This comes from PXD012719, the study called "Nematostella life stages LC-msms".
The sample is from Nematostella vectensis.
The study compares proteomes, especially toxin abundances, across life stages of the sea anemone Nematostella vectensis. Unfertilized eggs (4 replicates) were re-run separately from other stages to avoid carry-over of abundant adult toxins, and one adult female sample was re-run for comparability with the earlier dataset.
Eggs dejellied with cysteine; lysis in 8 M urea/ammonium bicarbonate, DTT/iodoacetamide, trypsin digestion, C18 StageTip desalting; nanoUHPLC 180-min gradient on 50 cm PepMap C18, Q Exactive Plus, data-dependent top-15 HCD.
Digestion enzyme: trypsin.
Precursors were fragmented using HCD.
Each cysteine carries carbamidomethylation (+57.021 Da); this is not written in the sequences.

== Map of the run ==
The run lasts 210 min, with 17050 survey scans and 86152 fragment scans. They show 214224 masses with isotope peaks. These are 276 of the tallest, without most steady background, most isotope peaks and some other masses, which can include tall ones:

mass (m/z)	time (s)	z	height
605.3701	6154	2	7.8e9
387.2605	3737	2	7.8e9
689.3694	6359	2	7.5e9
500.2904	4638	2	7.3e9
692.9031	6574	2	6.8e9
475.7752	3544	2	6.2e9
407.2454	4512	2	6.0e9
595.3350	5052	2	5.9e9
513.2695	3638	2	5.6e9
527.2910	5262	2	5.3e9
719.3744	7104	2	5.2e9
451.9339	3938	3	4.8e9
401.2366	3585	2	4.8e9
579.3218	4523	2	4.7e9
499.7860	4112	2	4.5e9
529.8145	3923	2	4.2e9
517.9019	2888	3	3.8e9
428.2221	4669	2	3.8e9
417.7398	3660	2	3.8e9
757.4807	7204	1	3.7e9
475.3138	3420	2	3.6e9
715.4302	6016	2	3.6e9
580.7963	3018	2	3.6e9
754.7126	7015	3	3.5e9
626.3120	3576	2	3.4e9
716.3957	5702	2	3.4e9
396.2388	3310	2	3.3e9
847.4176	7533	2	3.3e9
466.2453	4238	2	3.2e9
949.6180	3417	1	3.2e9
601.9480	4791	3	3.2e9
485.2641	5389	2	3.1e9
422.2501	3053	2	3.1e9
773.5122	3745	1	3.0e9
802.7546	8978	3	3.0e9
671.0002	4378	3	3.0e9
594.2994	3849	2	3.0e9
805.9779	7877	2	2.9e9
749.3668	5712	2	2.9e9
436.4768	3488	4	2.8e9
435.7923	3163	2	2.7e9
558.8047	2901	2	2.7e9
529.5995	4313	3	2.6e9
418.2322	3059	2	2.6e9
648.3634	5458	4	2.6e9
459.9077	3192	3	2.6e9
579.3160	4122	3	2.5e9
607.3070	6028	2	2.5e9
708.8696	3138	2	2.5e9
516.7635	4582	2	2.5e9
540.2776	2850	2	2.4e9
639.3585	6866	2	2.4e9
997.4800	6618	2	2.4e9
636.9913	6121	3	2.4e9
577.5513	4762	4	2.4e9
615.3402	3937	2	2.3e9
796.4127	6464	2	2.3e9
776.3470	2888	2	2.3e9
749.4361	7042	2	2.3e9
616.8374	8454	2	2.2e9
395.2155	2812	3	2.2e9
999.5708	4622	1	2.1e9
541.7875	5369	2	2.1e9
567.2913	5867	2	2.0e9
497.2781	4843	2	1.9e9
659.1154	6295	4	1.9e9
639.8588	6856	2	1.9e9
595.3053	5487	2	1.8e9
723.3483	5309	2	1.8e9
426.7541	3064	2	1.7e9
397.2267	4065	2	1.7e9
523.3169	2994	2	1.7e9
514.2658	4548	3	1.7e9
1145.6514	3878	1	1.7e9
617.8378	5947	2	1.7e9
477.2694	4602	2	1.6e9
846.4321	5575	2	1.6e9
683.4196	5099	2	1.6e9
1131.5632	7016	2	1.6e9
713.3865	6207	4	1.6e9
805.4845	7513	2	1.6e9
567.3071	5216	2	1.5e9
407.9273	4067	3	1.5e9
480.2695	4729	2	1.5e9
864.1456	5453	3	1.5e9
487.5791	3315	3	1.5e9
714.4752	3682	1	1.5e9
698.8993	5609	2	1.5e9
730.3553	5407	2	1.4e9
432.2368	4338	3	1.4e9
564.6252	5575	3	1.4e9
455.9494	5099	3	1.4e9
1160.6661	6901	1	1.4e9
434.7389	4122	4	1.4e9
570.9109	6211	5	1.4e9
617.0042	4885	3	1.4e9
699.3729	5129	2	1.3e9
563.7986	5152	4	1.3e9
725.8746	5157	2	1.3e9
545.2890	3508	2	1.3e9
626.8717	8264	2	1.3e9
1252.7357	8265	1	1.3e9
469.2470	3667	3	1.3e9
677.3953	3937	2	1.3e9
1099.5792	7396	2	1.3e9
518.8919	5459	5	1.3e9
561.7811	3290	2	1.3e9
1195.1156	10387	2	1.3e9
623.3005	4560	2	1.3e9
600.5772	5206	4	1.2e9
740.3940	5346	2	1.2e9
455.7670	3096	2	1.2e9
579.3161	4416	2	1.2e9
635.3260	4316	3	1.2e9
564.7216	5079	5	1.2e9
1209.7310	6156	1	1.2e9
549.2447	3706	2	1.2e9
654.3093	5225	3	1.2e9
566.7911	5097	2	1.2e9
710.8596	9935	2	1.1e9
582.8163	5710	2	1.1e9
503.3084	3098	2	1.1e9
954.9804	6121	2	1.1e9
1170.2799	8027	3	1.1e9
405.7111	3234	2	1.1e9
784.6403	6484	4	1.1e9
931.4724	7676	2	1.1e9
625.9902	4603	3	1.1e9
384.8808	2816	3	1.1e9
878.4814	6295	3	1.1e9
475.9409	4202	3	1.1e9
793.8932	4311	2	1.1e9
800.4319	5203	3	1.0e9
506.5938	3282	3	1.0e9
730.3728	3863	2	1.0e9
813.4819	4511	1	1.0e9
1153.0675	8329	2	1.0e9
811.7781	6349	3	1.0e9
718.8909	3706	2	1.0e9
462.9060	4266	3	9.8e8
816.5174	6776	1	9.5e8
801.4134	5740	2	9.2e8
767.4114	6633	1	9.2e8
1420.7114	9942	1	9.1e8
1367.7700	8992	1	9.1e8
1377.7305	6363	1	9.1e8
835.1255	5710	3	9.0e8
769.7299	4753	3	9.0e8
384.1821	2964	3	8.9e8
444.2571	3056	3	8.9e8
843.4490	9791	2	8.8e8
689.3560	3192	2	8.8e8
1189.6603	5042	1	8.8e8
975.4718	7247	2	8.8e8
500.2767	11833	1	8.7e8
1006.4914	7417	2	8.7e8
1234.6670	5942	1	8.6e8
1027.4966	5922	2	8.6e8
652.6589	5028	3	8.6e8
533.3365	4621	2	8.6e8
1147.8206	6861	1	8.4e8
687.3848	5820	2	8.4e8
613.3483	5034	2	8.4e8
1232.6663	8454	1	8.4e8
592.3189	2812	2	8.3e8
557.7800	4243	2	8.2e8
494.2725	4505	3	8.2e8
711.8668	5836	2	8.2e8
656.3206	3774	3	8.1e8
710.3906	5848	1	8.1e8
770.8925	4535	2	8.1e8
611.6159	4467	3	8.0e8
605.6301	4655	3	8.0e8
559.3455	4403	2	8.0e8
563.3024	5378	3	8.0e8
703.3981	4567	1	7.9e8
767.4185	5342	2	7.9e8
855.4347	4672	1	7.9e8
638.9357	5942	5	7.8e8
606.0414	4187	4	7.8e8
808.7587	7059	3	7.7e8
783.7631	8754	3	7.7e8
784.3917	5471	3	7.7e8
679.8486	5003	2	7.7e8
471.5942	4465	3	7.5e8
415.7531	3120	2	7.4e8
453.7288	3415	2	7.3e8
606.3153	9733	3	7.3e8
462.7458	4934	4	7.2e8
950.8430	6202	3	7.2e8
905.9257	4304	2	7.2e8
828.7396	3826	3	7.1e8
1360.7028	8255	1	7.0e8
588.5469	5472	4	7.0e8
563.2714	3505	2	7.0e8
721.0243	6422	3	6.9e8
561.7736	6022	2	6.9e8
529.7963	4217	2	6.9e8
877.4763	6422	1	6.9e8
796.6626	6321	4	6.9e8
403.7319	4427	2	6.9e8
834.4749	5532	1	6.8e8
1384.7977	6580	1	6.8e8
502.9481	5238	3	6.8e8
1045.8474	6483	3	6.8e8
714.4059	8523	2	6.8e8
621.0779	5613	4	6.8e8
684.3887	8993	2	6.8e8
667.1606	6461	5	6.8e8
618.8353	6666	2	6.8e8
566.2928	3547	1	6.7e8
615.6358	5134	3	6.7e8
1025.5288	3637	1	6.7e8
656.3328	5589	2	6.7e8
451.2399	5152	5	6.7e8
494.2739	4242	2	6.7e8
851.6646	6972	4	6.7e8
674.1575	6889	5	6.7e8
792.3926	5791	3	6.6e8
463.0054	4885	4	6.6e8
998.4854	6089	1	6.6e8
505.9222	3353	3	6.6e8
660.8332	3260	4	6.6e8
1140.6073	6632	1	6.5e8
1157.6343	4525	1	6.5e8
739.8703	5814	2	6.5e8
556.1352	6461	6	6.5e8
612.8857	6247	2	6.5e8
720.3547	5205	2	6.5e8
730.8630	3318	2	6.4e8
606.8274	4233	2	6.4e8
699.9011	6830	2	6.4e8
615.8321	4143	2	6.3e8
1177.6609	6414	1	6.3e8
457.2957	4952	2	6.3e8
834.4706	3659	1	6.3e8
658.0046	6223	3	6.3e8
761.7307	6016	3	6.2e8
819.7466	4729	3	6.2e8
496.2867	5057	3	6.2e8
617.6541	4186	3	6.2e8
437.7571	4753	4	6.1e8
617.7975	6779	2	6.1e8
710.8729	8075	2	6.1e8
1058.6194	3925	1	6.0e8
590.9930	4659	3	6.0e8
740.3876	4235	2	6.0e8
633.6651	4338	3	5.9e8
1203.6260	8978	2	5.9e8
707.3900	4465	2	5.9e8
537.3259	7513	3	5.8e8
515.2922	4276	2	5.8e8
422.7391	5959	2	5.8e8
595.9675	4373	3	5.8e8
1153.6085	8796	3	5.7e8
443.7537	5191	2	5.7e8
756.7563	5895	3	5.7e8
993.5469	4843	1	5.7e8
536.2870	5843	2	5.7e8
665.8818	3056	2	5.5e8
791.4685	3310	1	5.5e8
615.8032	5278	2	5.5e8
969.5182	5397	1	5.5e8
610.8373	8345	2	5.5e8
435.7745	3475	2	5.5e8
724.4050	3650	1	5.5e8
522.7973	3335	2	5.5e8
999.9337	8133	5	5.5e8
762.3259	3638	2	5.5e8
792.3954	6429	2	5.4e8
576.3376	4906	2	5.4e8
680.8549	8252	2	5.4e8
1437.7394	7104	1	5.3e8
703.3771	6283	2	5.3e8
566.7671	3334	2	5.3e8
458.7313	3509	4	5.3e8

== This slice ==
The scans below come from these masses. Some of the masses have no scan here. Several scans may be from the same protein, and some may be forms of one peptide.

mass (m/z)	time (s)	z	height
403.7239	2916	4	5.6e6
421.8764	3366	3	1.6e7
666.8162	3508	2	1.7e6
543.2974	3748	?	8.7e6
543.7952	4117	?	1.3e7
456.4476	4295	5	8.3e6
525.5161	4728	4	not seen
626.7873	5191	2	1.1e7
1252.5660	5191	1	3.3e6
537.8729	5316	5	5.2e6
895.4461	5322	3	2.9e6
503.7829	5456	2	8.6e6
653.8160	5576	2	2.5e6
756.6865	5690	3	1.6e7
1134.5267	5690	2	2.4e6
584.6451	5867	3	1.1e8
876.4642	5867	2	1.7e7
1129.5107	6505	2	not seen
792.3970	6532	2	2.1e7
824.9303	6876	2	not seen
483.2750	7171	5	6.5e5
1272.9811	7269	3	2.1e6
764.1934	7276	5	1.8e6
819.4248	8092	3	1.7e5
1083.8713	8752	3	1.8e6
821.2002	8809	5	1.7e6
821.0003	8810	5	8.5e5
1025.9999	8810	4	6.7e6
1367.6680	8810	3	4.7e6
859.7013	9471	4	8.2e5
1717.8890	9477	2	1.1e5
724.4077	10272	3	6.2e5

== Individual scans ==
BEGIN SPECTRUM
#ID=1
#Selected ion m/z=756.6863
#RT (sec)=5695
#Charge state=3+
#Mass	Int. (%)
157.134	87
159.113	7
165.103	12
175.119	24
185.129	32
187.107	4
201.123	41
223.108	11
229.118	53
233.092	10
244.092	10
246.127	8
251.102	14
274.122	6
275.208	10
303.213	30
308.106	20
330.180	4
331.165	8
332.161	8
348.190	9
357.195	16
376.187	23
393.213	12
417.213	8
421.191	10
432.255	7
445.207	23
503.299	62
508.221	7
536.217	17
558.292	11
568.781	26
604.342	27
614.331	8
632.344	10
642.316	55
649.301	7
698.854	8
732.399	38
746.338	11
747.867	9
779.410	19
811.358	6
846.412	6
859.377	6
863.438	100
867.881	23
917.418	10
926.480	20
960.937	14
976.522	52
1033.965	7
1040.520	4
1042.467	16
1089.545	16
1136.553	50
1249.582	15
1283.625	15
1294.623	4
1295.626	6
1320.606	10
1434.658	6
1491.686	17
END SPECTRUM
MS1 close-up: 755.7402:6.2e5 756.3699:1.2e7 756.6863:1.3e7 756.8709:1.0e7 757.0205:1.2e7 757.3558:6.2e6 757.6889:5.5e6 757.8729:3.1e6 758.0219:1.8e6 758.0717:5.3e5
Matches:
- AIYSVNEGNACYFFEPMKK - 99%
Protein: Fructose-1,6-bisphosphatase isozyme 2 (NEMVEDRAFT_v1g172491, A7SNH7)
Interpreted peaks: 157.13 is a(2), 185.13 is b(2), 275.21 is y(2), 330.18 is b(3)-H2O, 348.19 is b(3), 357.20 is int. PMK, 417.21 is b(4)-H2O, 503.30 is y(4), 614.33 is y(5)-H2O, 632.34 is y(5), 746.34 is y(12)^2+, 779.41 is y(6), 859.38 is y(14)-NH3^2+, 867.88 is y(14)^2+, 917.42 is y(15)^2+, 926.48 is y(7), 960.94 is y(16)^2+, 1033.97 is y(17)-NH3^2+, 1042.47 is y(17)^2+, 1089.55 is y(8), 1249.58 is y(9), 1320.61 is y(10), 1434.66 is y(11), 1491.69 is y(12)

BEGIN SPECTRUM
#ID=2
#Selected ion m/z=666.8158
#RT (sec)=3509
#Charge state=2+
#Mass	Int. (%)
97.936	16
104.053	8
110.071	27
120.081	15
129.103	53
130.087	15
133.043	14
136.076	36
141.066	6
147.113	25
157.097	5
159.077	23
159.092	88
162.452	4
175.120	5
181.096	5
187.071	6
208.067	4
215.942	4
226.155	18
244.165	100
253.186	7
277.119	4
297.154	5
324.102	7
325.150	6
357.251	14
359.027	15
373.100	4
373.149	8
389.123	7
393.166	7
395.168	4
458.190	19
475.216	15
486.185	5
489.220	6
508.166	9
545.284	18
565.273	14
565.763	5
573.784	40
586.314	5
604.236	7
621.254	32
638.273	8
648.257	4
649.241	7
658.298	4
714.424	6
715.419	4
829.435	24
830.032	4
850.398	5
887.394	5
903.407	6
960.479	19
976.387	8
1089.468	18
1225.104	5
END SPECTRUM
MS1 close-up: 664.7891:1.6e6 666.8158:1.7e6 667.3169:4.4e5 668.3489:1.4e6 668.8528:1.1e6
Matches:
- GEWMDKNDLPK - 99%
Protein: serine--tRNA ligase (NEMVEDRAFT_v1g239510, A7RN37)
Interpreted peaks: 104.05 is immonium M, 129.10 is y(1)-H2O, 130.09 is y(1)-NH3, 147.11 is y(1), 159.08 is a(2), 159.09 is immonium W, 187.07 is b(2), 226.16 is y(2)-H2O, 244.17 is y(2), 357.25 is y(3), 373.15 is b(3), 486.19 is b(4)-H2O, 565.27 is y(9)-NH3^2+, 573.78 is y(9)^2+, 586.31 is y(5), 658.30 is parent-NH3^2+, 714.42 is y(6), 829.44 is y(7), 960.48 is y(8), 976.39 is b(8), 1089.47 is b(9)

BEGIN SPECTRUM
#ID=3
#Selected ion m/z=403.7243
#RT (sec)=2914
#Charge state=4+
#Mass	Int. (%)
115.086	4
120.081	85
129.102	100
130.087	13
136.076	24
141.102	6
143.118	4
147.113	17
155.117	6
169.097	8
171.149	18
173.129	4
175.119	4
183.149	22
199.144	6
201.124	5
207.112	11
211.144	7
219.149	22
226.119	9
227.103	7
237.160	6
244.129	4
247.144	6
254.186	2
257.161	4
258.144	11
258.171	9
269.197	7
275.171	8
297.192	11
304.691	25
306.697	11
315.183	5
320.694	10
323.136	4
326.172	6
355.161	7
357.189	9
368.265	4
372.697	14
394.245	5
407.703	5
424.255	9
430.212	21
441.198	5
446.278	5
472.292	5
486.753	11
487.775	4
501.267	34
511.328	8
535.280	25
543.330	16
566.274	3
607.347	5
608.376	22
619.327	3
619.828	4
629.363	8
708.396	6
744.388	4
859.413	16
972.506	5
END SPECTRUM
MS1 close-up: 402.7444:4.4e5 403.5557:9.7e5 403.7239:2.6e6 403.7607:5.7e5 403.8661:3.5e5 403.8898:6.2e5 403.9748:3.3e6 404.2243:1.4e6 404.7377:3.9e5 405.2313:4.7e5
Matches:
- FVKPAPIDDKPEQK - 99%
Protein: serine--tRNA ligase (NEMVEDRAFT_v1g239510, A7RN37)
Interpreted peaks: 120.08 is immonium F, 129.10 is y(1)-H2O, 130.09 is y(1)-NH3, 141.10 is int. PA-CO, 147.11 is y(1), 169.10 is int. PA, 183.15 is int. PI-CO, 211.14 is int. PI, 219.15 is a(2), 227.10 is int. PE, 244.13 is int. DK, 247.14 is b(2), 257.16 is y(2)-H2O, 258.14 is y(2)-NH3, 275.17 is y(2), 297.19 is int. KPA, 315.18 is y(5)^2+, 320.69 is b(6)^2+, 326.17 is int. PID, 355.16 is int. PEQ, 357.19 is y(9)^3+, 372.70 is y(6)^2+, 394.25 is int. KPAP, 430.21 is y(7)^2+, 441.20 is int. PIDD, 472.29 is b(4), 486.75 is y(8)^2+, 501.27 is y(4), 535.28 is y(9)^2+, 543.33 is b(5), 619.33 is y(11)^2+, 619.83 is y(11)^2+ isotope, 629.36 is y(5), 744.39 is y(6), 859.41 is y(7), 972.51 is y(8)

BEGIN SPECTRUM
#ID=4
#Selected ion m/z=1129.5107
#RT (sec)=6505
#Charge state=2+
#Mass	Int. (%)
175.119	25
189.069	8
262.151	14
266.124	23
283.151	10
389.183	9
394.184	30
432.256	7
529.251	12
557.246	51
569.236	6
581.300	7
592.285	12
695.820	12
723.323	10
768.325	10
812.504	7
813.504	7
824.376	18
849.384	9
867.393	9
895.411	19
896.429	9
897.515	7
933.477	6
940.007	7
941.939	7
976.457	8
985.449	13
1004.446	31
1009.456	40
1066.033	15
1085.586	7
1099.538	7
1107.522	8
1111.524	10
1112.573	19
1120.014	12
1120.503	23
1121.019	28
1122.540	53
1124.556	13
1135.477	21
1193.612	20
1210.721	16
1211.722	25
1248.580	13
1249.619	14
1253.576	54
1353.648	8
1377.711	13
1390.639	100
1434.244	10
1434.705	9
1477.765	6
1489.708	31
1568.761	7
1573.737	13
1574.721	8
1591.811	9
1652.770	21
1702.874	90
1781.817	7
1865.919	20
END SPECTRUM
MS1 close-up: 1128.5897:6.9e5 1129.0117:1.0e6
Matches:
- MGVSTEYVHMLNATMCAVSR picked at isotope +1 - 99%
Protein: serine--tRNA ligase (NEMVEDRAFT_v1g239510, A7RN37)
Interpreted peaks: 175.12 is y(1), 189.07 is b(2), 262.15 is y(2), 432.26 is y(4), 592.29 is y(5), 695.82 is y(12)^2+, 723.32 is y(6), 768.33 is b(7), 824.38 is y(7), 849.38 is b(8)-H2O, 867.39 is b(8), 895.41 is y(8), 941.94 is y(16)^2+, 976.46 is a(9), 985.45 is y(17)^2+, 1004.45 is b(9), 1009.46 is y(9), 1120.01 is parent-H2O^2+, 1120.50 is parent-NH3^2+, 1122.54 is y(10), 1248.58 is b(11), 1253.58 is y(11), 1390.64 is y(12), 1489.71 is y(13), 1652.77 is y(14), 1781.82 is y(15)

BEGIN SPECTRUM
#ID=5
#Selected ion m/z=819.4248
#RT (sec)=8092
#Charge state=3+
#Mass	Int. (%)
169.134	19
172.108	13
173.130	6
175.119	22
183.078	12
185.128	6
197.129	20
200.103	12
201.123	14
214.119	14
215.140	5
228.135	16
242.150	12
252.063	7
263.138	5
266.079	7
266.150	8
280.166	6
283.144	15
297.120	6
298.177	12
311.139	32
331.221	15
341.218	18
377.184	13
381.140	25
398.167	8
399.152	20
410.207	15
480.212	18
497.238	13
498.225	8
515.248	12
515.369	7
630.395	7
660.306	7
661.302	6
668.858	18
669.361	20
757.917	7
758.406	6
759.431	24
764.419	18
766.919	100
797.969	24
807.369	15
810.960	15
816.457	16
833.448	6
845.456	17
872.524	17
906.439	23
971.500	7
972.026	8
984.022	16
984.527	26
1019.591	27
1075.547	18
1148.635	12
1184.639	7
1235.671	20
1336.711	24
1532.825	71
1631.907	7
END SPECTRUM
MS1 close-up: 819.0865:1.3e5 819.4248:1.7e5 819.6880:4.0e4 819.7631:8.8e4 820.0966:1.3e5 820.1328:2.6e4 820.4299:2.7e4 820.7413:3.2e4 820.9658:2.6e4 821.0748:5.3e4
Matches:
- QADTVYFVPVTSEFIEDVIKR - 99%
Protein: carbamoyl-phosphate synthase (ammonia) (NEMVEDRAFT_v1g10511, A7SSG4)
Interpreted peaks: 169.13 is int. VP-CO, 172.11 is a(2), 173.13 is int. TV-CO, 175.12 is y(1), 183.08 is b(2)-NH3, 197.13 is int. VP, 200.10 is b(2), 201.12 is int. TV, 263.14 is int. VY, 280.17 is int. PVT-H2O, 283.14 is int. YF-CO, 297.12 is b(3)-H2O, 298.18 is int. PVT, 311.14 is int. YF, 398.17 is b(4)-H2O, 399.15 is b(4)-NH3, 410.21 is int. VYF, 497.24 is b(5)-H2O, 498.23 is b(5)-NH3, 515.25 is b(5), 515.37 is y(4), 630.40 is y(5), 660.31 is b(6)-H2O, 668.86 is y(11)^2+, 669.36 is y(11)^2+ isotope, 757.92 is y(13)-H2O^2+, 758.41 is y(13)-NH3^2+, 759.43 is y(6), 766.92 is y(13)^2+, 807.37 is b(7)-H2O, 816.46 is y(14)^2+, 872.52 is y(7), 906.44 is b(8)-H2O, 1019.59 is y(8), 1148.64 is y(9), 1235.67 is y(10), 1336.71 is y(11), 1532.83 is y(13), 1631.91 is y(14)

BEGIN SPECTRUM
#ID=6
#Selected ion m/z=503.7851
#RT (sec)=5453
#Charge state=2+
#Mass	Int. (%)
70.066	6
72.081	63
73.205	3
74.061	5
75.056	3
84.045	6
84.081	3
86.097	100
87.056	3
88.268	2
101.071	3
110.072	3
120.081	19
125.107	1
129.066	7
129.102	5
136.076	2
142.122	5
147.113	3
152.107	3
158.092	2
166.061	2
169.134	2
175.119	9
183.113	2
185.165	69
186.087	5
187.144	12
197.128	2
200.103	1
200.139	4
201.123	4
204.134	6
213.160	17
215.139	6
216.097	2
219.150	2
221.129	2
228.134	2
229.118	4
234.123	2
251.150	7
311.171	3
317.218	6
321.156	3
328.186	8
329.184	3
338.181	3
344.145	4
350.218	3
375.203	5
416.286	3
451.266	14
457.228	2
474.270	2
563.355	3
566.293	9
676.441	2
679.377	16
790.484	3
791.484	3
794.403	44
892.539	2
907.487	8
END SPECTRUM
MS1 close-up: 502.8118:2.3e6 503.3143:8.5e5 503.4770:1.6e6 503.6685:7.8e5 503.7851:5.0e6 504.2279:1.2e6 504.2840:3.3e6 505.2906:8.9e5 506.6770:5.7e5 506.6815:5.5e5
Matches:
- VLDLDLYR - 90%
Protein: serine--tRNA ligase (NEMVEDRAFT_v1g239510, A7RN37)
Interpreted peaks: 72.08 is immonium V, 86.10 is immonium L/I, 136.08 is immonium Y, 158.09 is y(1)-NH3, 175.12 is y(1), 185.17 is a(2), 201.12 is int. LD-CO, 213.16 is b(2), 229.12 is int. LD, 321.16 is y(2)-NH3, 328.19 is b(3), 338.18 is y(2), 344.15 is int. DLD, 451.27 is y(3), 457.23 is int. LDLD, 566.29 is y(4), 679.38 is y(5), 794.40 is y(6), 907.49 is y(7)

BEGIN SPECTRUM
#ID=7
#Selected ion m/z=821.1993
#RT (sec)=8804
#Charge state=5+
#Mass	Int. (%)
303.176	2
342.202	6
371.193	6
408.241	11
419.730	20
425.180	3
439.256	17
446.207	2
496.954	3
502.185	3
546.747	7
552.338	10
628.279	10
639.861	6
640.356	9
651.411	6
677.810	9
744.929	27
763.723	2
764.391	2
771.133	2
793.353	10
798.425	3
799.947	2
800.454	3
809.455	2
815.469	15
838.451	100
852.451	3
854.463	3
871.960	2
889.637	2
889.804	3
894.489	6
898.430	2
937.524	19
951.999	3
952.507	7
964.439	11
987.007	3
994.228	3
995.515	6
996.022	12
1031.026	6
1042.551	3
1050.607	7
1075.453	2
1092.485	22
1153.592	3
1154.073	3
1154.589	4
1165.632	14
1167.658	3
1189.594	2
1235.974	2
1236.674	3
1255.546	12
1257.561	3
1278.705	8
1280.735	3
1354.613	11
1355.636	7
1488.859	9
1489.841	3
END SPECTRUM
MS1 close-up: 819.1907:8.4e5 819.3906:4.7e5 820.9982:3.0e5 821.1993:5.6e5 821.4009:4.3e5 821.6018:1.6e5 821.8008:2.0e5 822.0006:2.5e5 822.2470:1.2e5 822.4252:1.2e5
Matches:
- LLYECNPMAYVIEQAGGMASDGNQPILDIVPTSLHQR picked at isotope +1 - 25%
- LLYECNPMAYVIEQAGGMASDGNQ[Deamidated]PILDIVPTSLHQR - 20%
- LLYECNPMAYVIEQ[Deamidated]AGGMASDGNQPILDIVPTSLHQR - 10%
- LLYECNPMAYVIEQAGGMASDGN[Deamidated]QPILDIVPTSLHQR - 5%
Protein: Fructose-1,6-bisphosphatase isozyme 2 (NEMVEDRAFT_v1g172491, A7SNH7), if the peptide is right
Interpreted peaks under the best match: 303.18 is y(2), 342.20 is int. VIE, 371.19 is int. IEQ, 419.73 is y(7)^2+, 439.26 is int. PILD, 496.95 is y(13)^3+, 552.34 is int. PILDI, 639.86 is y(11)^2+, 640.36 is y(5), 651.41 is int. PILDIV, 744.93 is y(13)^2+, 793.35 is b(6), 799.95 is y(14)-H2O^2+, 800.45 is y(14)-NH3^2+, 838.45 is y(7), 894.49 is y(16)^2+, 937.52 is y(8), 952.00 is y(17)^2+, 952.51 is y(17)^2+ isotope, 987.01 is y(18)-NH3^2+, 995.52 is y(18)^2+, 996.02 is y(18)^2+ isotope, 1050.61 is y(9), 1075.45 is b(9)-NH3, 1092.49 is b(9), 1153.59 is y(22)^2+, 1165.63 is y(10), 1255.55 is b(10), 1278.71 is y(11), 1354.61 is b(11), 1488.86 is y(13)

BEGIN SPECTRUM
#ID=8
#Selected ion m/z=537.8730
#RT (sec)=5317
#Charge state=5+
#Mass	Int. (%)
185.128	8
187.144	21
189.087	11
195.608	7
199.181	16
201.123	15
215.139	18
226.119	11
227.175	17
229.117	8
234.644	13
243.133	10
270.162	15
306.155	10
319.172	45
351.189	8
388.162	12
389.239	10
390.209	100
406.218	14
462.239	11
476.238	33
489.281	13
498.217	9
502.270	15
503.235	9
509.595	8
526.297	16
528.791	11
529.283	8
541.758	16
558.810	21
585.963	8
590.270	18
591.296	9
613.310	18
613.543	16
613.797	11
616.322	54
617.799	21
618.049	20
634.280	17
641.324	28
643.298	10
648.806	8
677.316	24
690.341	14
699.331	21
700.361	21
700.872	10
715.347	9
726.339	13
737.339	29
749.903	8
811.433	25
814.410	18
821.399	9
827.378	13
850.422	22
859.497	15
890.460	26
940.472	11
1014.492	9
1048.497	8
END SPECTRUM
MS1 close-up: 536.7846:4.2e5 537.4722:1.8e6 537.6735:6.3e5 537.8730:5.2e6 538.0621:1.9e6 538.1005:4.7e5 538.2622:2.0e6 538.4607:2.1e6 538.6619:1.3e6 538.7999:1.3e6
Matches:
- YSHVDLVHMVDGVDIDRGSVVAGSR picked at isotope +2 - 99%
Protein: serine--tRNA ligase (NEMVEDRAFT_v1g239510, A7RN37)
Interpreted peaks: 195.61 is y(4)^2+, 319.17 is y(3), 388.16 is b(3), 390.21 is y(4), 476.24 is b(8)^2+, 489.28 is y(5), 502.27 is y(10)^2+, 541.76 is b(9)^2+, 558.81 is y(11)^2+, 591.30 is b(10)^2+, 616.32 is y(12)^2+, 648.81 is b(11)^2+, 677.32 is b(12)^2+, 699.33 is b(19)^3+, 715.35 is b(6), 814.41 is b(7), 1048.50 is b(19)^2+

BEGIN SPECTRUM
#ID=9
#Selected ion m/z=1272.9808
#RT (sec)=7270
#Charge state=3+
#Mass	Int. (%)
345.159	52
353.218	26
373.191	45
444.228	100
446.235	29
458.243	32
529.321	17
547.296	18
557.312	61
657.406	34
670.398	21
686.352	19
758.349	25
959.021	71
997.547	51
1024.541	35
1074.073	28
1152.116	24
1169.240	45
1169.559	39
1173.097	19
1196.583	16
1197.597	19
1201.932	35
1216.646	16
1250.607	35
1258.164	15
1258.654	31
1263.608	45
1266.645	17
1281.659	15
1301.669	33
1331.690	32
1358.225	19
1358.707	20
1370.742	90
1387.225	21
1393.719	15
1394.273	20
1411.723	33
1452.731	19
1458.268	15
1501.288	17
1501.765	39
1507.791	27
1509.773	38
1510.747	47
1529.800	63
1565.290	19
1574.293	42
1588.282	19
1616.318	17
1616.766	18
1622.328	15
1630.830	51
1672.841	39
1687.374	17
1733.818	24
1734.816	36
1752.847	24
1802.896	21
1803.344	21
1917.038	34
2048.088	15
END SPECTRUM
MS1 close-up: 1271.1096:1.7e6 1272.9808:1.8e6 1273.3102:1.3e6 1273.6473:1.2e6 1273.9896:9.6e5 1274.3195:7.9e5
Matches:
- VICAILENNQTEEGVVMPQALHPYLPQDLHFLK - 99%
Protein: serine--tRNA ligase (NEMVEDRAFT_v1g239510, A7RN37)
Interpreted peaks: 345.16 is int. ICA, 373.19 is b(3), 444.23 is b(4), 458.24 is int. ICAI, 547.30 is y(9)-NH3^2+, 557.31 is b(5), 657.41 is y(5), 670.40 is b(6), 959.02 is y(16)^2+, 997.55 is y(8), 1024.54 is y(17)^2+, 1074.07 is y(18)^2+, 1152.12 is y(20)^2+, 1216.65 is y(21)^2+, 1263.61 is b(23)-H2O^2+, 1331.69 is y(23)^2+, 1370.74 is y(11), 1387.23 is y(24)-NH3^2+, 1452.73 is y(25)^2+, 1507.79 is y(12), 1509.77 is y(26)^2+, 1565.29 is y(27)-H2O^2+, 1574.29 is y(27)^2+, 1622.33 is y(28)-NH3^2+, 1630.83 is y(28)^2+, 1687.37 is y(29)^2+, 1752.85 is b(16)-NH3, 1802.90 is y(31)^2+, 1917.04 is y(16), 2048.09 is y(17)

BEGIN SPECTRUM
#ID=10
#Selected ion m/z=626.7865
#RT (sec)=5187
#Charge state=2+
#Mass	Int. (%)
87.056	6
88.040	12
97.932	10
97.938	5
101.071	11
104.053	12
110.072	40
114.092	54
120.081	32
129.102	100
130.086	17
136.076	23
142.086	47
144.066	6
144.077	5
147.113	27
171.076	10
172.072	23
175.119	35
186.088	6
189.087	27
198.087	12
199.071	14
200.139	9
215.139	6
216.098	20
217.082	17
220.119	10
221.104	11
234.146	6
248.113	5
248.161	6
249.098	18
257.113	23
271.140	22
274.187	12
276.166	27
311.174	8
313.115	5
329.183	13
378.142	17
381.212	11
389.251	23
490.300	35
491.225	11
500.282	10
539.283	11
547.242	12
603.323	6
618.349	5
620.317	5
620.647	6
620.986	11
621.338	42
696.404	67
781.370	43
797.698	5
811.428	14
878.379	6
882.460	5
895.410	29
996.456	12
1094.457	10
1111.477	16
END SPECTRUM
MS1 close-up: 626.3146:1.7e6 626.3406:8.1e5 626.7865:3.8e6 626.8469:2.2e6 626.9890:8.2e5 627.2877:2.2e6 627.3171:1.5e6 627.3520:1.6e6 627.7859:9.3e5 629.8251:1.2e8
Matches:
- [Acetyl]-VDTNCMTLTR - 99%
Protein: Fructose-1,6-bisphosphatase isozyme 2 (NEMVEDRAFT_v1g172491, A7SNH7)
Interpreted peaks: 87.06 is immonium N, 88.04 is immonium D, 104.05 is immonium M, 114.09 is a(1), 142.09 is b(1), 175.12 is y(1), 257.11 is b(2), 276.17 is y(2), 311.17 is y(5)^2+, 389.25 is y(3), 490.30 is y(4), 547.24 is y(9)-H2O^2+, 603.32 is y(5)-H2O, 621.34 is y(5), 781.37 is y(6), 878.38 is y(7)-NH3, 895.41 is y(7), 996.46 is y(8), 1094.46 is y(9)-NH3, 1111.48 is y(9)

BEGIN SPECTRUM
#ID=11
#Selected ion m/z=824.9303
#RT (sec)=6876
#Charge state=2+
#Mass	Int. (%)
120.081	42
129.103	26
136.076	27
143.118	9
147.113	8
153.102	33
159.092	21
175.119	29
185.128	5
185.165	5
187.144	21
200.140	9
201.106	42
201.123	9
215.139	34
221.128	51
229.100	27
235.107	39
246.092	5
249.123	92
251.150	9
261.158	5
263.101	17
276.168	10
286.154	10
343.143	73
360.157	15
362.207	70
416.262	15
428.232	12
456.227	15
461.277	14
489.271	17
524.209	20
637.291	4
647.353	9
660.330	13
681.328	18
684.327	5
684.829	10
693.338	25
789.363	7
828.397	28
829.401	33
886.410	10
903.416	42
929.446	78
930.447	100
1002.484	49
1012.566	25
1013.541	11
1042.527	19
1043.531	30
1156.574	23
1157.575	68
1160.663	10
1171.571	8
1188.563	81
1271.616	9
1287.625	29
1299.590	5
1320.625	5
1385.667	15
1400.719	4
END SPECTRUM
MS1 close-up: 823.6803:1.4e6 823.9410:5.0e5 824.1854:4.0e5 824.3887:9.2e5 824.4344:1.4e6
Matches:
- TLIYGGIFMYPGSTK picked at isotope +1 - 99%
Protein: Fructose-1,6-bisphosphatase isozyme 2 (NEMVEDRAFT_v1g172491, A7SNH7)
Interpreted peaks: 120.08 is immonium F, 129.10 is y(1)-H2O, 136.08 is immonium Y, 147.11 is y(1), 187.14 is a(2), 215.14 is b(2), 489.27 is y(5), 930.45 is y(8), 1043.53 is y(9), 1157.58 is y(11), 1320.63 is y(12), 1400.72 is b(13)

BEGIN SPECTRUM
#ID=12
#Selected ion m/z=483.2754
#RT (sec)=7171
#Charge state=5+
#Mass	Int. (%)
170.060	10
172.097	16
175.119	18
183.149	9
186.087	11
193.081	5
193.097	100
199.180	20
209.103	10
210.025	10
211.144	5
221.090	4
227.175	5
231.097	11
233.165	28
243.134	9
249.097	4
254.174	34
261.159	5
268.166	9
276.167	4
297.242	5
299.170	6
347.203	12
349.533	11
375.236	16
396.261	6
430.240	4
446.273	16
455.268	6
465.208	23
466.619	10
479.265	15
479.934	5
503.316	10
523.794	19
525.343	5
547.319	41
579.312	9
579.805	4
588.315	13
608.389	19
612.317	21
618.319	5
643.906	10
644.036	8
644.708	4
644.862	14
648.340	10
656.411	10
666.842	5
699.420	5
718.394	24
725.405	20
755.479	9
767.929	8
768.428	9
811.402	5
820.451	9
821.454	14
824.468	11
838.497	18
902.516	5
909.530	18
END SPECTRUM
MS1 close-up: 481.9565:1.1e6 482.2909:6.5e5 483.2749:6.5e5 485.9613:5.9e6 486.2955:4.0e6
Matches:
- GYFLKGPLVFLEHALIQHATR picked at isotope +2 - 99%
Protein: serine--tRNA ligase (NEMVEDRAFT_v1g239510, A7RN37)
Interpreted peaks: 175.12 is y(1), 183.15 is int. PL-CO, 193.10 is a(2), 199.18 is int. LI-CO, 209.10 is int. HA, 211.14 is int. PL, 221.09 is b(2), 227.18 is int. LI, 233.17 is int. FL-CO, 243.13 is int. LE, 261.16 is int. FL, 268.17 is int. GPL, 276.17 is y(2), 347.20 is y(3), 349.53 is y(9)^3+, 396.26 is int. LKGP, 430.24 is y(11)^3+, 446.27 is int. FLKG, 455.27 is y(8)^2+, 479.27 is y(12)^3+, 523.79 is y(9)^2+, 579.31 is y(10)-H2O^2+, 579.81 is y(10)-NH3^2+, 588.32 is y(10)^2+, 612.32 is y(5), 644.04 is y(17)^3+, 644.86 is y(11)^2+, 648.34 is b(6)-H2O, 718.39 is y(12)^2+, 725.41 is y(6), 767.93 is y(13)^2+, 768.43 is y(13)^2+ isotope, 821.45 is y(7)-NH3, 824.47 is y(14)^2+, 838.50 is y(7), 909.53 is y(8)

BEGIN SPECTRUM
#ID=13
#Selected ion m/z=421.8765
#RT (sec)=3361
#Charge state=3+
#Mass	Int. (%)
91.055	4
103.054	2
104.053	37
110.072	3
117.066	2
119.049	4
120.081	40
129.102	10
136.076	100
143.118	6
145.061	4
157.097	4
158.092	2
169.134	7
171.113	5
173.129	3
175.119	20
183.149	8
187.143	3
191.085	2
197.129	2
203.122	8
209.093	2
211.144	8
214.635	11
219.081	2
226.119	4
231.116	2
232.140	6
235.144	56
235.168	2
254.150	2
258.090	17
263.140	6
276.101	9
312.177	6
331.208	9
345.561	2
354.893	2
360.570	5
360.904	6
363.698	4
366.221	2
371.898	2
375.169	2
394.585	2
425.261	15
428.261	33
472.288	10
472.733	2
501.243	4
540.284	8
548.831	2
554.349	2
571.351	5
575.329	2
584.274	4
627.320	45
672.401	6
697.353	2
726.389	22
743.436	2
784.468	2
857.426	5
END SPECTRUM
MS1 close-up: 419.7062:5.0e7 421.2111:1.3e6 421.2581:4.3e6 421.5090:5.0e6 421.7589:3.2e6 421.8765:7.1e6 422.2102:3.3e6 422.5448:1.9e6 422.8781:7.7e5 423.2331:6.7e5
Matches:
- YVGSMVSDLHR - 99%
Protein: Fructose-1,6-bisphosphatase isozyme 2 (NEMVEDRAFT_v1g172491, A7SNH7)
Interpreted peaks: 104.05 is immonium M, 110.07 is immonium H, 117.07 is int. GS-CO, 129.10 is int. VG-CO, 136.08 is immonium Y, 145.06 is int. GS, 157.10 is int. VG, 158.09 is y(1)-NH3, 175.12 is y(1), 191.09 is int. SM-CO, 203.12 is int. MV-CO, 219.08 is int. SM, 231.12 is int. MV, 235.14 is a(2), 258.09 is int. GSM-H2O, 263.14 is b(2), 276.10 is int. GSM, 312.18 is y(2), 363.70 is y(6)^2+, 375.17 is int. VGSM, 425.26 is y(3), 472.73 is y(8)^2+, 501.24 is y(9)^2+, 540.28 is y(4), 627.32 is y(5), 726.39 is y(6), 857.43 is y(7)

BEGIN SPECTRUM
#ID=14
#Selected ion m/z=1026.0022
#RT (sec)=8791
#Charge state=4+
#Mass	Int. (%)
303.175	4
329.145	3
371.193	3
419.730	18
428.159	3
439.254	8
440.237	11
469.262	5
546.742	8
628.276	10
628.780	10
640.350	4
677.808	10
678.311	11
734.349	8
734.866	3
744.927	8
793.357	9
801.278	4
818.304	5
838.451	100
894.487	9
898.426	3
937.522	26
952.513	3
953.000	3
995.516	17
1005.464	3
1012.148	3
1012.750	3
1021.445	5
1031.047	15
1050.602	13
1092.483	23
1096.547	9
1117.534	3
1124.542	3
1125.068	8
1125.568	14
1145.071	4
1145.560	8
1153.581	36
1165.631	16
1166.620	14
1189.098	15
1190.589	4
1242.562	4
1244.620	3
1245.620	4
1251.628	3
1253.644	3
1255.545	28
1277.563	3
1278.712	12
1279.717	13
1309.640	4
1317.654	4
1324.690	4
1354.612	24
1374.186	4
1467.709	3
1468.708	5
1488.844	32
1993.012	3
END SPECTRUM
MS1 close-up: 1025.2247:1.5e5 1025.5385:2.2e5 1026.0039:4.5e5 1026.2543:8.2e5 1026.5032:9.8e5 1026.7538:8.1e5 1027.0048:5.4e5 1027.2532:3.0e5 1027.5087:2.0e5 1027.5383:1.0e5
Matches:
- LLYECNPMAYVIEQAGGMASDGNQPILDIVPTSLHQR - 99%
Protein: Fructose-1,6-bisphosphatase isozyme 2 (NEMVEDRAFT_v1g172491, A7SNH7)
Interpreted peaks: 303.18 is y(2), 329.15 is int. EQA, 371.19 is int. IEQ, 419.73 is y(7)^2+, 439.25 is int. PILD, 440.24 is y(3), 469.26 is y(8)^2+, 640.35 is y(5), 744.93 is y(13)^2+, 793.36 is b(6), 838.45 is y(7), 894.49 is y(16)^2+, 937.52 is y(8), 995.52 is y(18)^2+, 1021.45 is b(8), 1031.05 is y(19)^2+, 1050.60 is y(9), 1092.48 is b(9), 1096.55 is y(20)^2+, 1125.07 is y(21)^2+, 1125.57 is y(21)^2+ isotope, 1145.07 is y(22)-NH3^2+, 1153.58 is y(22)^2+, 1165.63 is y(10), 1189.10 is y(23)^2+, 1244.62 is y(24)-NH3^2+, 1255.55 is b(10), 1278.71 is y(11), 1279.72 is y(11) isotope, 1317.65 is y(25)^2+, 1354.61 is b(11), 1374.19 is y(26)^2+, 1467.71 is b(12), 1468.71 is b(12) isotope, 1488.84 is y(13)

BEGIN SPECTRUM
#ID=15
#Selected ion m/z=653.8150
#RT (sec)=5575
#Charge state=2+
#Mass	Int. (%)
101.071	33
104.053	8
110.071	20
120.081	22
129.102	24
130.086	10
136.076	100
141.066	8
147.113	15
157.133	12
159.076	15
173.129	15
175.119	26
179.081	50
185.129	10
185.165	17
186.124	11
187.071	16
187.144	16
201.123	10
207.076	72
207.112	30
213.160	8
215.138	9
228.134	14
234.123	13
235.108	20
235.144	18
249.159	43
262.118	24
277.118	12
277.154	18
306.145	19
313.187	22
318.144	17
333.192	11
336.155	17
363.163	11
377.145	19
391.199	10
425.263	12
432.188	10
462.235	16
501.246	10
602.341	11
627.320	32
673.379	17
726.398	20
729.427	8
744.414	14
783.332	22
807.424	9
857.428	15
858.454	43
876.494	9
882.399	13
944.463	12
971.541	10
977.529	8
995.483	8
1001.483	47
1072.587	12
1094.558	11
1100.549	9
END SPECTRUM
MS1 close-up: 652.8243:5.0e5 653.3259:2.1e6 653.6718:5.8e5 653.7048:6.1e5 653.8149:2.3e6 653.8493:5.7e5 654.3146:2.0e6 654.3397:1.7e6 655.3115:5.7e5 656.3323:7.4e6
Compared with scan 13, the neutral mass is about 43.01 Da heavier. The peaks in common include that scan's y(1), y(3), y(5), y(7) and y(9)^2+. Moved by the same mass: scan 13's b(2) to 306.15.
Matches:
- [Carbamyl]-YVGSMVSDLHR - 85%
Protein: Fructose-1,6-bisphosphatase isozyme 2 (NEMVEDRAFT_v1g172491, A7SNH7)
Interpreted peaks: 104.05 is immonium M, 110.07 is immonium H, 136.08 is immonium Y, 175.12 is y(1), 179.08 is a(1), 207.08 is b(1), 306.15 is b(2), 363.16 is b(3), 425.26 is y(3), 432.19 is b(4)-H2O, 501.25 is y(9)^2+, 627.32 is y(5), 857.43 is y(7), 944.46 is y(8), 1001.48 is y(9), 1100.55 is y(10)

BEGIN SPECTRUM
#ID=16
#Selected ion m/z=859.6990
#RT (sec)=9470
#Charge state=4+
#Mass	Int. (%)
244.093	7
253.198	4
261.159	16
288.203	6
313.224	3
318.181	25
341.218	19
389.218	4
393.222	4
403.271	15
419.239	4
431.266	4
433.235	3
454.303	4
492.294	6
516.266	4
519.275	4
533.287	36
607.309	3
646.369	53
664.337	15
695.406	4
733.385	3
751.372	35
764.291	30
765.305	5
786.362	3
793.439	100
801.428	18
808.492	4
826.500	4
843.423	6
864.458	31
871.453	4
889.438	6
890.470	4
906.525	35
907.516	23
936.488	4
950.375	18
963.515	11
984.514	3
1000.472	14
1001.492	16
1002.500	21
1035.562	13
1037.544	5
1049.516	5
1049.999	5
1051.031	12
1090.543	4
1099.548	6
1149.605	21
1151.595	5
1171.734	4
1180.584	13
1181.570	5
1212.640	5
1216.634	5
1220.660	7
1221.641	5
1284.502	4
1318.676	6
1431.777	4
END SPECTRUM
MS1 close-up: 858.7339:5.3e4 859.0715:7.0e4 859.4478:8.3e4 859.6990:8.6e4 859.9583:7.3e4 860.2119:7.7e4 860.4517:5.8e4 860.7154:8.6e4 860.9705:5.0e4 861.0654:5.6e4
Matches:
- LFGIAGDTNISGDQQQKLDVLANELFINMLR picked at isotope +2 - 99%
Protein: Fructose-1,6-bisphosphatase isozyme 2 (NEMVEDRAFT_v1g172491, A7SNH7)
Interpreted peaks: 244.09 is int. DQ, 261.16 is b(2), 288.20 is y(2), 318.18 is b(3), 389.22 is int. FGIA, 403.27 is a(4), 419.24 is y(3), 431.27 is b(4), 516.27 is y(4)-NH3, 533.29 is y(4), 646.37 is y(5), 793.44 is y(6), 889.44 is b(9), 906.53 is y(7), 984.51 is b(10)-H2O, 1001.49 is b(19)^2+, 1035.56 is y(8), 1051.03 is b(20)^2+, 1149.61 is y(9), 1216.63 is y(21)^2+

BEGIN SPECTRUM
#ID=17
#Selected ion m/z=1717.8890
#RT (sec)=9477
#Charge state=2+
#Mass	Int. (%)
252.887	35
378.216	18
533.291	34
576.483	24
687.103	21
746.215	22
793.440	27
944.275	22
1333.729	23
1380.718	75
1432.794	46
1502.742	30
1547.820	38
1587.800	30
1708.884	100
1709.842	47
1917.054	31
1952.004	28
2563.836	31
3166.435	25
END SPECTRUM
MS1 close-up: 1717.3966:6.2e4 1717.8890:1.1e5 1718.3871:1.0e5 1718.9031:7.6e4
Matches:
- LFGIAGDTNISGDQQQKLDVLANELFINMLR picked at isotope +1 - 30%
- LFGIAGDTN[Deamidated]ISGDQQQKLDVLANELFINMLR - 15%
- LFGIAGDTNISGDQQ[Deamidated]QKLDVLANELFINMLR - 5%
- LFGIAGDTNISGDQ[Deamidated]QQKLDVLANELFINMLR - 5%
Protein: Fructose-1,6-bisphosphatase isozyme 2 (NEMVEDRAFT_v1g172491, A7SNH7), if the peptide is right
Interpreted peaks under the best match: 533.29 is y(4), 793.44 is y(6), 1333.73 is y(11), 1380.72 is y(24)^2+, 1432.79 is y(12), 1547.82 is y(13), 1708.88 is parent-NH3^2+, 1917.05 is y(16)

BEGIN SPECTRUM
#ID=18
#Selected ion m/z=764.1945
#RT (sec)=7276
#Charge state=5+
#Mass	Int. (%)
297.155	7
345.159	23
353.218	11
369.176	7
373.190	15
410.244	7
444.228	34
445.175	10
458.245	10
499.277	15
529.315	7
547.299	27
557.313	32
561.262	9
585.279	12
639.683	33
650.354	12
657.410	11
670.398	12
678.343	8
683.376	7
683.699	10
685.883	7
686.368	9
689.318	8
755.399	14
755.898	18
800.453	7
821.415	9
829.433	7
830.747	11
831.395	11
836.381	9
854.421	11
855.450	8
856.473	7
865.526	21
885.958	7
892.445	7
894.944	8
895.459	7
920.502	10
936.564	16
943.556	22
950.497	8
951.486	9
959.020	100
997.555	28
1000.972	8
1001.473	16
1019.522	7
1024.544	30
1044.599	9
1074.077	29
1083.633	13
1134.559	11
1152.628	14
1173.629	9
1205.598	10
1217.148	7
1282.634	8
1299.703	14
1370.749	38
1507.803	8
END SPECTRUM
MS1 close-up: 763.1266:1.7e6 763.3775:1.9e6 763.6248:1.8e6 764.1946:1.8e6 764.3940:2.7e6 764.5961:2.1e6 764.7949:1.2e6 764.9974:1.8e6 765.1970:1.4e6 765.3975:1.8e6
Same neutral mass as scan 9, at another charge and at about the same time. Recurring here: scan 9's b(6), y(5), y(8), y(11), y(12), y(16)^2+, y(17)^2+ and y(18)^2+.
Matches:
- VICAILENNQTEEGVVMPQALHPYLPQDLHFLK - 90%
Protein: serine--tRNA ligase (NEMVEDRAFT_v1g239510, A7RN37)
Interpreted peaks: 297.16 is int. PQA, 345.16 is int. ICA, 373.19 is b(3), 410.24 is int. PQAL, 444.23 is b(4), 458.25 is int. ICAI, 499.28 is y(8)^2+, 529.32 is a(5), 547.30 is y(9)-NH3^2+, 557.31 is b(5), 639.68 is y(16)^3+, 657.41 is y(5), 670.40 is b(6), 685.88 is y(11)^2+, 959.02 is y(16)^2+, 997.56 is y(8), 1024.54 is y(17)^2+, 1074.08 is y(18)^2+, 1370.75 is y(11), 1507.80 is y(12)

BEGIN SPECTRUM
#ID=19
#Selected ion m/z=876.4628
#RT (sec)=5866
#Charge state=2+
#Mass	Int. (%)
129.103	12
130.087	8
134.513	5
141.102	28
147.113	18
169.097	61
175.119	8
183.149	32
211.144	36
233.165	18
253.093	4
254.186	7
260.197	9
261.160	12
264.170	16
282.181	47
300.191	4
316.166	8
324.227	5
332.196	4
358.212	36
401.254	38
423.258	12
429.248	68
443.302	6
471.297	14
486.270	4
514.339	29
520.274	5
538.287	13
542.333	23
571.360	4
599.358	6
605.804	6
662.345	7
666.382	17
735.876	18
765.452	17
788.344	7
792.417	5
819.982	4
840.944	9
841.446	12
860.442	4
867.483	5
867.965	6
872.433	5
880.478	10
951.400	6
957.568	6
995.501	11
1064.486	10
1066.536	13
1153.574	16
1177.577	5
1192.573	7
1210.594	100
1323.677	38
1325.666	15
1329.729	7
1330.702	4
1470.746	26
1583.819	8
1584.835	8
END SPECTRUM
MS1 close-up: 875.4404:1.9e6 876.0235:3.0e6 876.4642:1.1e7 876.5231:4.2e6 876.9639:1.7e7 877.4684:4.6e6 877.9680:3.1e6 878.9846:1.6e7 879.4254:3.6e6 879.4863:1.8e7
Matches:
- APIFIGSADDVKDYLK - 99%
Protein: Fructose-1,6-bisphosphatase isozyme 2 (NEMVEDRAFT_v1g172491, A7SNH7)
Interpreted peaks: 129.10 is y(1)-H2O, 130.09 is y(1)-NH3, 141.10 is a(2), 147.11 is y(1), 169.10 is b(2), 183.15 is int. PI-CO, 211.14 is int. PI, 233.17 is int. IF-CO, 254.19 is a(3), 260.20 is y(2), 261.16 is int. IF, 264.17 is b(3)-H2O, 282.18 is b(3), 358.21 is int. PIF, 401.25 is a(4), 423.26 is y(3), 429.25 is b(4), 471.30 is int. PIFI, 514.34 is a(5), 520.27 is y(4)-H2O, 538.29 is y(4), 542.33 is b(5), 571.36 is a(6), 599.36 is b(6), 605.80 is y(11)^2+, 662.35 is y(12)^2+, 666.38 is y(5), 735.88 is y(13)^2+, 765.45 is y(6), 792.42 is y(14)^2+, 840.94 is y(15)^2+, 841.45 is y(15)^2+ isotope, 880.48 is y(7), 995.50 is y(8), 1066.54 is y(9), 1153.57 is y(10), 1192.57 is y(11)-H2O, 1210.59 is y(11), 1323.68 is y(12), 1470.75 is y(13), 1583.82 is y(14), 1584.84 is y(14) isotope

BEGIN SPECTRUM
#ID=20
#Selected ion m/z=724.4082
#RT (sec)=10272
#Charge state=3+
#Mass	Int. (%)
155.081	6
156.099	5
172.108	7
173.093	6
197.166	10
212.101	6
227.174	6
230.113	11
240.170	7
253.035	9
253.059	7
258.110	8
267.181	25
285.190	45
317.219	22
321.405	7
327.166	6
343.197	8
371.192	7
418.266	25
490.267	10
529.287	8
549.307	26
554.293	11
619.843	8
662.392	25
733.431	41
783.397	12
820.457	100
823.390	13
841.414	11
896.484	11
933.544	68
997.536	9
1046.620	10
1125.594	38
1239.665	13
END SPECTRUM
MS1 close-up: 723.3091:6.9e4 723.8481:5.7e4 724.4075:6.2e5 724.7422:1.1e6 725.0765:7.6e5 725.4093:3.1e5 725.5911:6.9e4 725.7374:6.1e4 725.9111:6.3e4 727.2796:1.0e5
Matches:
- [Carbamyl]-KIPGATGDLTQLLSAIMTAVK - 90%
Protein: Fructose-1,6-bisphosphatase isozyme 2 (NEMVEDRAFT_v1g172491, A7SNH7)
Interpreted peaks: 155.08 is int. PG, 172.11 is b(1), 173.09 is int. AT, 212.10 is int. TQ-H2O, 227.17 is int. LL, 230.11 is int. TQ, 267.18 is b(2)-H2O, 285.19 is b(2), 317.22 is y(3), 327.17 is int. PGAT, 343.20 is int. LTQ, 418.27 is y(4), 490.27 is b(10)-H2O^2+, 549.31 is y(5), 554.29 is b(11)-H2O^2+, 619.84 is b(12)^2+, 662.39 is y(6), 733.43 is y(7), 783.40 is b(8), 820.46 is y(8), 896.48 is b(9), 933.54 is y(9), 997.54 is b(10), 1046.62 is y(10), 1125.59 is b(11)

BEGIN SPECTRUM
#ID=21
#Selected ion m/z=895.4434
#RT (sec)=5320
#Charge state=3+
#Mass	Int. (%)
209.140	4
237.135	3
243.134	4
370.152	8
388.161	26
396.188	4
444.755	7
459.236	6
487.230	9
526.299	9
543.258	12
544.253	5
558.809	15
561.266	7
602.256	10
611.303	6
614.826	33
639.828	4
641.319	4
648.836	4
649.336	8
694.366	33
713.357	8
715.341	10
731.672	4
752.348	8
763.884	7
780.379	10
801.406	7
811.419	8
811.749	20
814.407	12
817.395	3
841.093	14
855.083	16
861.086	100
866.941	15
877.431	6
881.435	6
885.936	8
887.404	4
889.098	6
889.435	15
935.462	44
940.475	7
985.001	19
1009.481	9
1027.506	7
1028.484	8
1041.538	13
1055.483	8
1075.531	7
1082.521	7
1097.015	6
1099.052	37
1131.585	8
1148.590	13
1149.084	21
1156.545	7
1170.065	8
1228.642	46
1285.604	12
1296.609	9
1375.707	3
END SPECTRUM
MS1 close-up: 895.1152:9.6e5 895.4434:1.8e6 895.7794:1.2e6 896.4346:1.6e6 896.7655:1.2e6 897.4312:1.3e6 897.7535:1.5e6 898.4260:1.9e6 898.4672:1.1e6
Matches:
- YSHVDLVHMVDGVDIDRGSVVAGSR picked at isotope +1 - 90%
Protein: serine--tRNA ligase (NEMVEDRAFT_v1g239510, A7RN37)
Interpreted peaks: 370.15 is b(3)-H2O, 388.16 is b(3), 444.76 is y(9)^2+, 459.24 is a(4), 487.23 is b(4), 558.81 is y(11)^2+, 602.26 is b(5), 694.37 is y(14)^2+, 715.34 is b(6), 801.41 is y(16)^2+, 811.75 is y(23)^3+, 814.41 is b(7), 866.94 is y(17)^2+, 889.44 is parent-NH3^3+, 935.46 is y(18)^2+, 985.00 is y(19)^2+, 1041.54 is y(20)^2+, 1099.05 is y(21)^2+, 1148.59 is y(22)^2+, 1149.08 is y(22)^2+ isotope, 1296.61 is b(11)

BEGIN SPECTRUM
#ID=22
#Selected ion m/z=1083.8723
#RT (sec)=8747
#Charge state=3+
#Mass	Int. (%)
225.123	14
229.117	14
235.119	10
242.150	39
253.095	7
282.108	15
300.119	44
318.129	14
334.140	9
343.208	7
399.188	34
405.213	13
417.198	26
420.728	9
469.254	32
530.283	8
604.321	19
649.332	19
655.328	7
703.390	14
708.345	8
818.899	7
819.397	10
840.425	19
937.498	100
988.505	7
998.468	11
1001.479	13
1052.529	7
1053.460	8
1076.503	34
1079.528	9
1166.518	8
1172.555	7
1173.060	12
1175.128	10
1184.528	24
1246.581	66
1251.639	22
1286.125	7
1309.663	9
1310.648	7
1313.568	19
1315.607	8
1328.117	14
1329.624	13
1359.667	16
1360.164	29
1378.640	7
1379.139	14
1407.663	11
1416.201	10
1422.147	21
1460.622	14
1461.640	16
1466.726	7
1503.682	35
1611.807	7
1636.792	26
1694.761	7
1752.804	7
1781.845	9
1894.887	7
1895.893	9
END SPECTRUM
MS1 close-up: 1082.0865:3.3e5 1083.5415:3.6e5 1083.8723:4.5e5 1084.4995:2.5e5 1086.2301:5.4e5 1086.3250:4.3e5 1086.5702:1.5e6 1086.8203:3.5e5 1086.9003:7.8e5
Matches:
- DTTVIFNLWGVHLDPTEWADPHVFNPAR picked at isotope +2 - 99%
Protein: Steroid 21-hydroxylase (NEMVEDRAFT_v1g234969, A7S5T4)
Interpreted peaks: 229.12 is int. LD, 235.12 is int. PH, 300.12 is b(3)-H2O, 318.13 is b(3), 343.21 is y(3), 399.19 is b(4)-H2O, 417.20 is b(4), 420.73 is y(7)^2+, 469.25 is y(8)^2+, 530.28 is b(5), 604.32 is y(5), 655.33 is y(11)^2+, 703.39 is y(6), 818.90 is y(14)^2+, 819.40 is y(14)^2+ isotope, 937.50 is y(8), 1001.48 is y(17)^2+, 1052.53 is y(9), 1079.53 is y(19)^2+, 1172.56 is y(20)^2+, 1173.06 is y(20)^2+ isotope, 1286.13 is y(22)^2+, 1359.67 is y(23)^2+, 1360.16 is y(23)^2+ isotope, 1416.20 is y(24)^2+, 1611.81 is b(14), 1636.79 is y(14)

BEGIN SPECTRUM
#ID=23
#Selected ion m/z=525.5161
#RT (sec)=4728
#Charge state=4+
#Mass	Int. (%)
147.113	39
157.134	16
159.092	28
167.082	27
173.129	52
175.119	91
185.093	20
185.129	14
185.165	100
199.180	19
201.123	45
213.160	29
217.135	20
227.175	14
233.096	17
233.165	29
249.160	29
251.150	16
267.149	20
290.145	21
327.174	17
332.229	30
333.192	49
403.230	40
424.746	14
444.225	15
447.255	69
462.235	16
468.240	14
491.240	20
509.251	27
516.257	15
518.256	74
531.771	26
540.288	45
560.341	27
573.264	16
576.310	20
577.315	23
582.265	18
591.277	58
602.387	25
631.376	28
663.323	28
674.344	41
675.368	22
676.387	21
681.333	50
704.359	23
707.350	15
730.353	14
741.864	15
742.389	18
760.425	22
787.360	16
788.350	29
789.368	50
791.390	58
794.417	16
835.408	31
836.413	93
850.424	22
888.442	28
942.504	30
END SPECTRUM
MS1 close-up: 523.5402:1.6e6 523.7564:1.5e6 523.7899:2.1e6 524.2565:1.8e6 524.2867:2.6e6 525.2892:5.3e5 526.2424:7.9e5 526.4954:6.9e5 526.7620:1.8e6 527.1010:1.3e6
Matches:
- KYSHVDLVHMVDGVDIDR picked at isotope +1 - 99%
Protein: serine--tRNA ligase (NEMVEDRAFT_v1g239510, A7RN37)
Interpreted peaks: 175.12 is y(1), 290.15 is y(2), 403.23 is y(3), 516.26 is b(4), 518.26 is y(4), 531.77 is b(9)-NH3^2+, 540.29 is b(9)^2+, 674.34 is y(6), 730.35 is b(6), 789.37 is y(7), 888.44 is y(8), 942.50 is b(8)

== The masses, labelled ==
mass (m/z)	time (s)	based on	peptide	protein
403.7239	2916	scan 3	FVKPAPIDDKPEQK	serine--tRNA ligase (A7RN37)
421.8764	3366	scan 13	YVGSMVSDLHR	Fructose-1,6-bisphosphatase isozyme 2 (A7SNH7)
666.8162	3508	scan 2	GEWMDKNDLPK	serine--tRNA ligase (A7RN37)
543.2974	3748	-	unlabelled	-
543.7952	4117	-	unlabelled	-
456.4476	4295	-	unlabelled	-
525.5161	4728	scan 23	KYSHVDLVHMVDGVDIDR picked at isotope +1	serine--tRNA ligase (A7RN37)
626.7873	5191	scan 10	[Acetyl]-VDTNCMTLTR	Fructose-1,6-bisphosphatase isozyme 2 (A7SNH7)
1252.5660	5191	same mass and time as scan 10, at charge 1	[Acetyl]-VDTNCMTLTR	Fructose-1,6-bisphosphatase isozyme 2 (A7SNH7)
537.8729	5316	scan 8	YSHVDLVHMVDGVDIDRGSVVAGSR picked at isotope +2	serine--tRNA ligase (A7RN37)
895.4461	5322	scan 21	YSHVDLVHMVDGVDIDRGSVVAGSR picked at isotope +1	serine--tRNA ligase (A7RN37)
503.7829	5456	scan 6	VLDLDLYR	serine--tRNA ligase (A7RN37)
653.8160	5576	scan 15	[Carbamyl]-YVGSMVSDLHR	Fructose-1,6-bisphosphatase isozyme 2 (A7SNH7)
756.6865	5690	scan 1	AIYSVNEGNACYFFEPMKK	Fructose-1,6-bisphosphatase isozyme 2 (A7SNH7)
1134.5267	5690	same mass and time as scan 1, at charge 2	AIYSVNEGNACYFFEPMKK	Fructose-1,6-bisphosphatase isozyme 2 (A7SNH7)
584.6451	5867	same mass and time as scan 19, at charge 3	APIFIGSADDVKDYLK	Fructose-1,6-bisphosphatase isozyme 2 (A7SNH7)
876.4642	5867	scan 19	APIFIGSADDVKDYLK	Fructose-1,6-bisphosphatase isozyme 2 (A7SNH7)
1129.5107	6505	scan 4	MGVSTEYVHMLNATMCAVSR picked at isotope +1	serine--tRNA ligase (A7RN37)
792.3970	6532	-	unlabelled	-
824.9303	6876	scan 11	TLIYGGIFMYPGSTK picked at isotope +1	Fructose-1,6-bisphosphatase isozyme 2 (A7SNH7)
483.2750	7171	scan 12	GYFLKGPLVFLEHALIQHATR picked at isotope +2	serine--tRNA ligase (A7RN37)
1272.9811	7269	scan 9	VICAILENNQTEEGVVMPQALHPYLPQDLHFLK	serine--tRNA ligase (A7RN37)
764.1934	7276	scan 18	VICAILENNQTEEGVVMPQALHPYLPQDLHFLK	serine--tRNA ligase (A7RN37)
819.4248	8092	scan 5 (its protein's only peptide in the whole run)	QADTVYFVPVTSEFIEDVIKR	carbamoyl-phosphate synthase (ammonia) (A7SSG4) (rests on one peptide)
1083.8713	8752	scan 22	DTTVIFNLWGVHLDPTEWADPHVFNPAR picked at isotope +2	Steroid 21-hydroxylase (A7S5T4)
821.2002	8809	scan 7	LLYECNPMAYVIEQAGGMASDGNQPILDIVPTSLHQR picked at isotope +1 (only a guess)	Fructose-1,6-bisphosphatase isozyme 2 (A7SNH7), if the peptide is right
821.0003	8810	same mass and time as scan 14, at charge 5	LLYECNPMAYVIEQAGGMASDGNQPILDIVPTSLHQR	Fructose-1,6-bisphosphatase isozyme 2 (A7SNH7)
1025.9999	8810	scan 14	LLYECNPMAYVIEQAGGMASDGNQPILDIVPTSLHQR	Fructose-1,6-bisphosphatase isozyme 2 (A7SNH7)
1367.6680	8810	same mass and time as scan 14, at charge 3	LLYECNPMAYVIEQAGGMASDGNQPILDIVPTSLHQR	Fructose-1,6-bisphosphatase isozyme 2 (A7SNH7)
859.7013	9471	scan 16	LFGIAGDTNISGDQQQKLDVLANELFINMLR picked at isotope +2	Fructose-1,6-bisphosphatase isozyme 2 (A7SNH7)
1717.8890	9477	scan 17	LFGIAGDTNISGDQQQKLDVLANELFINMLR picked at isotope +1 (only a guess)	Fructose-1,6-bisphosphatase isozyme 2 (A7SNH7), if the peptide is right
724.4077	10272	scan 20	[Carbamyl]-KIPGATGDLTQLLSAIMTAVK	Fructose-1,6-bisphosphatase isozyme 2 (A7SNH7)

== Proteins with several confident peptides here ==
- Scans 1, 10, 11, 13, 14, 15, 16, 19 and 20: 8 peptides of Fructose-1,6-bisphosphatase isozyme 2 (NEMVEDRAFT_v1g172491, A7SNH7). These scans cover residues 2-11, 19-39, 53-83, 205-223, 242-267 and 275-327 of its 335 residues. Scans 7 and 17 may belong here too.
- Scans 2, 3, 4, 6, 8, 9, 12, 18, 21 and 23: 8 peptides of serine--tRNA ligase (NEMVEDRAFT_v1g239510, A7RN37). These scans cover residues 2-9, 167-213, 279-289 and 413-479 of its 507 residues.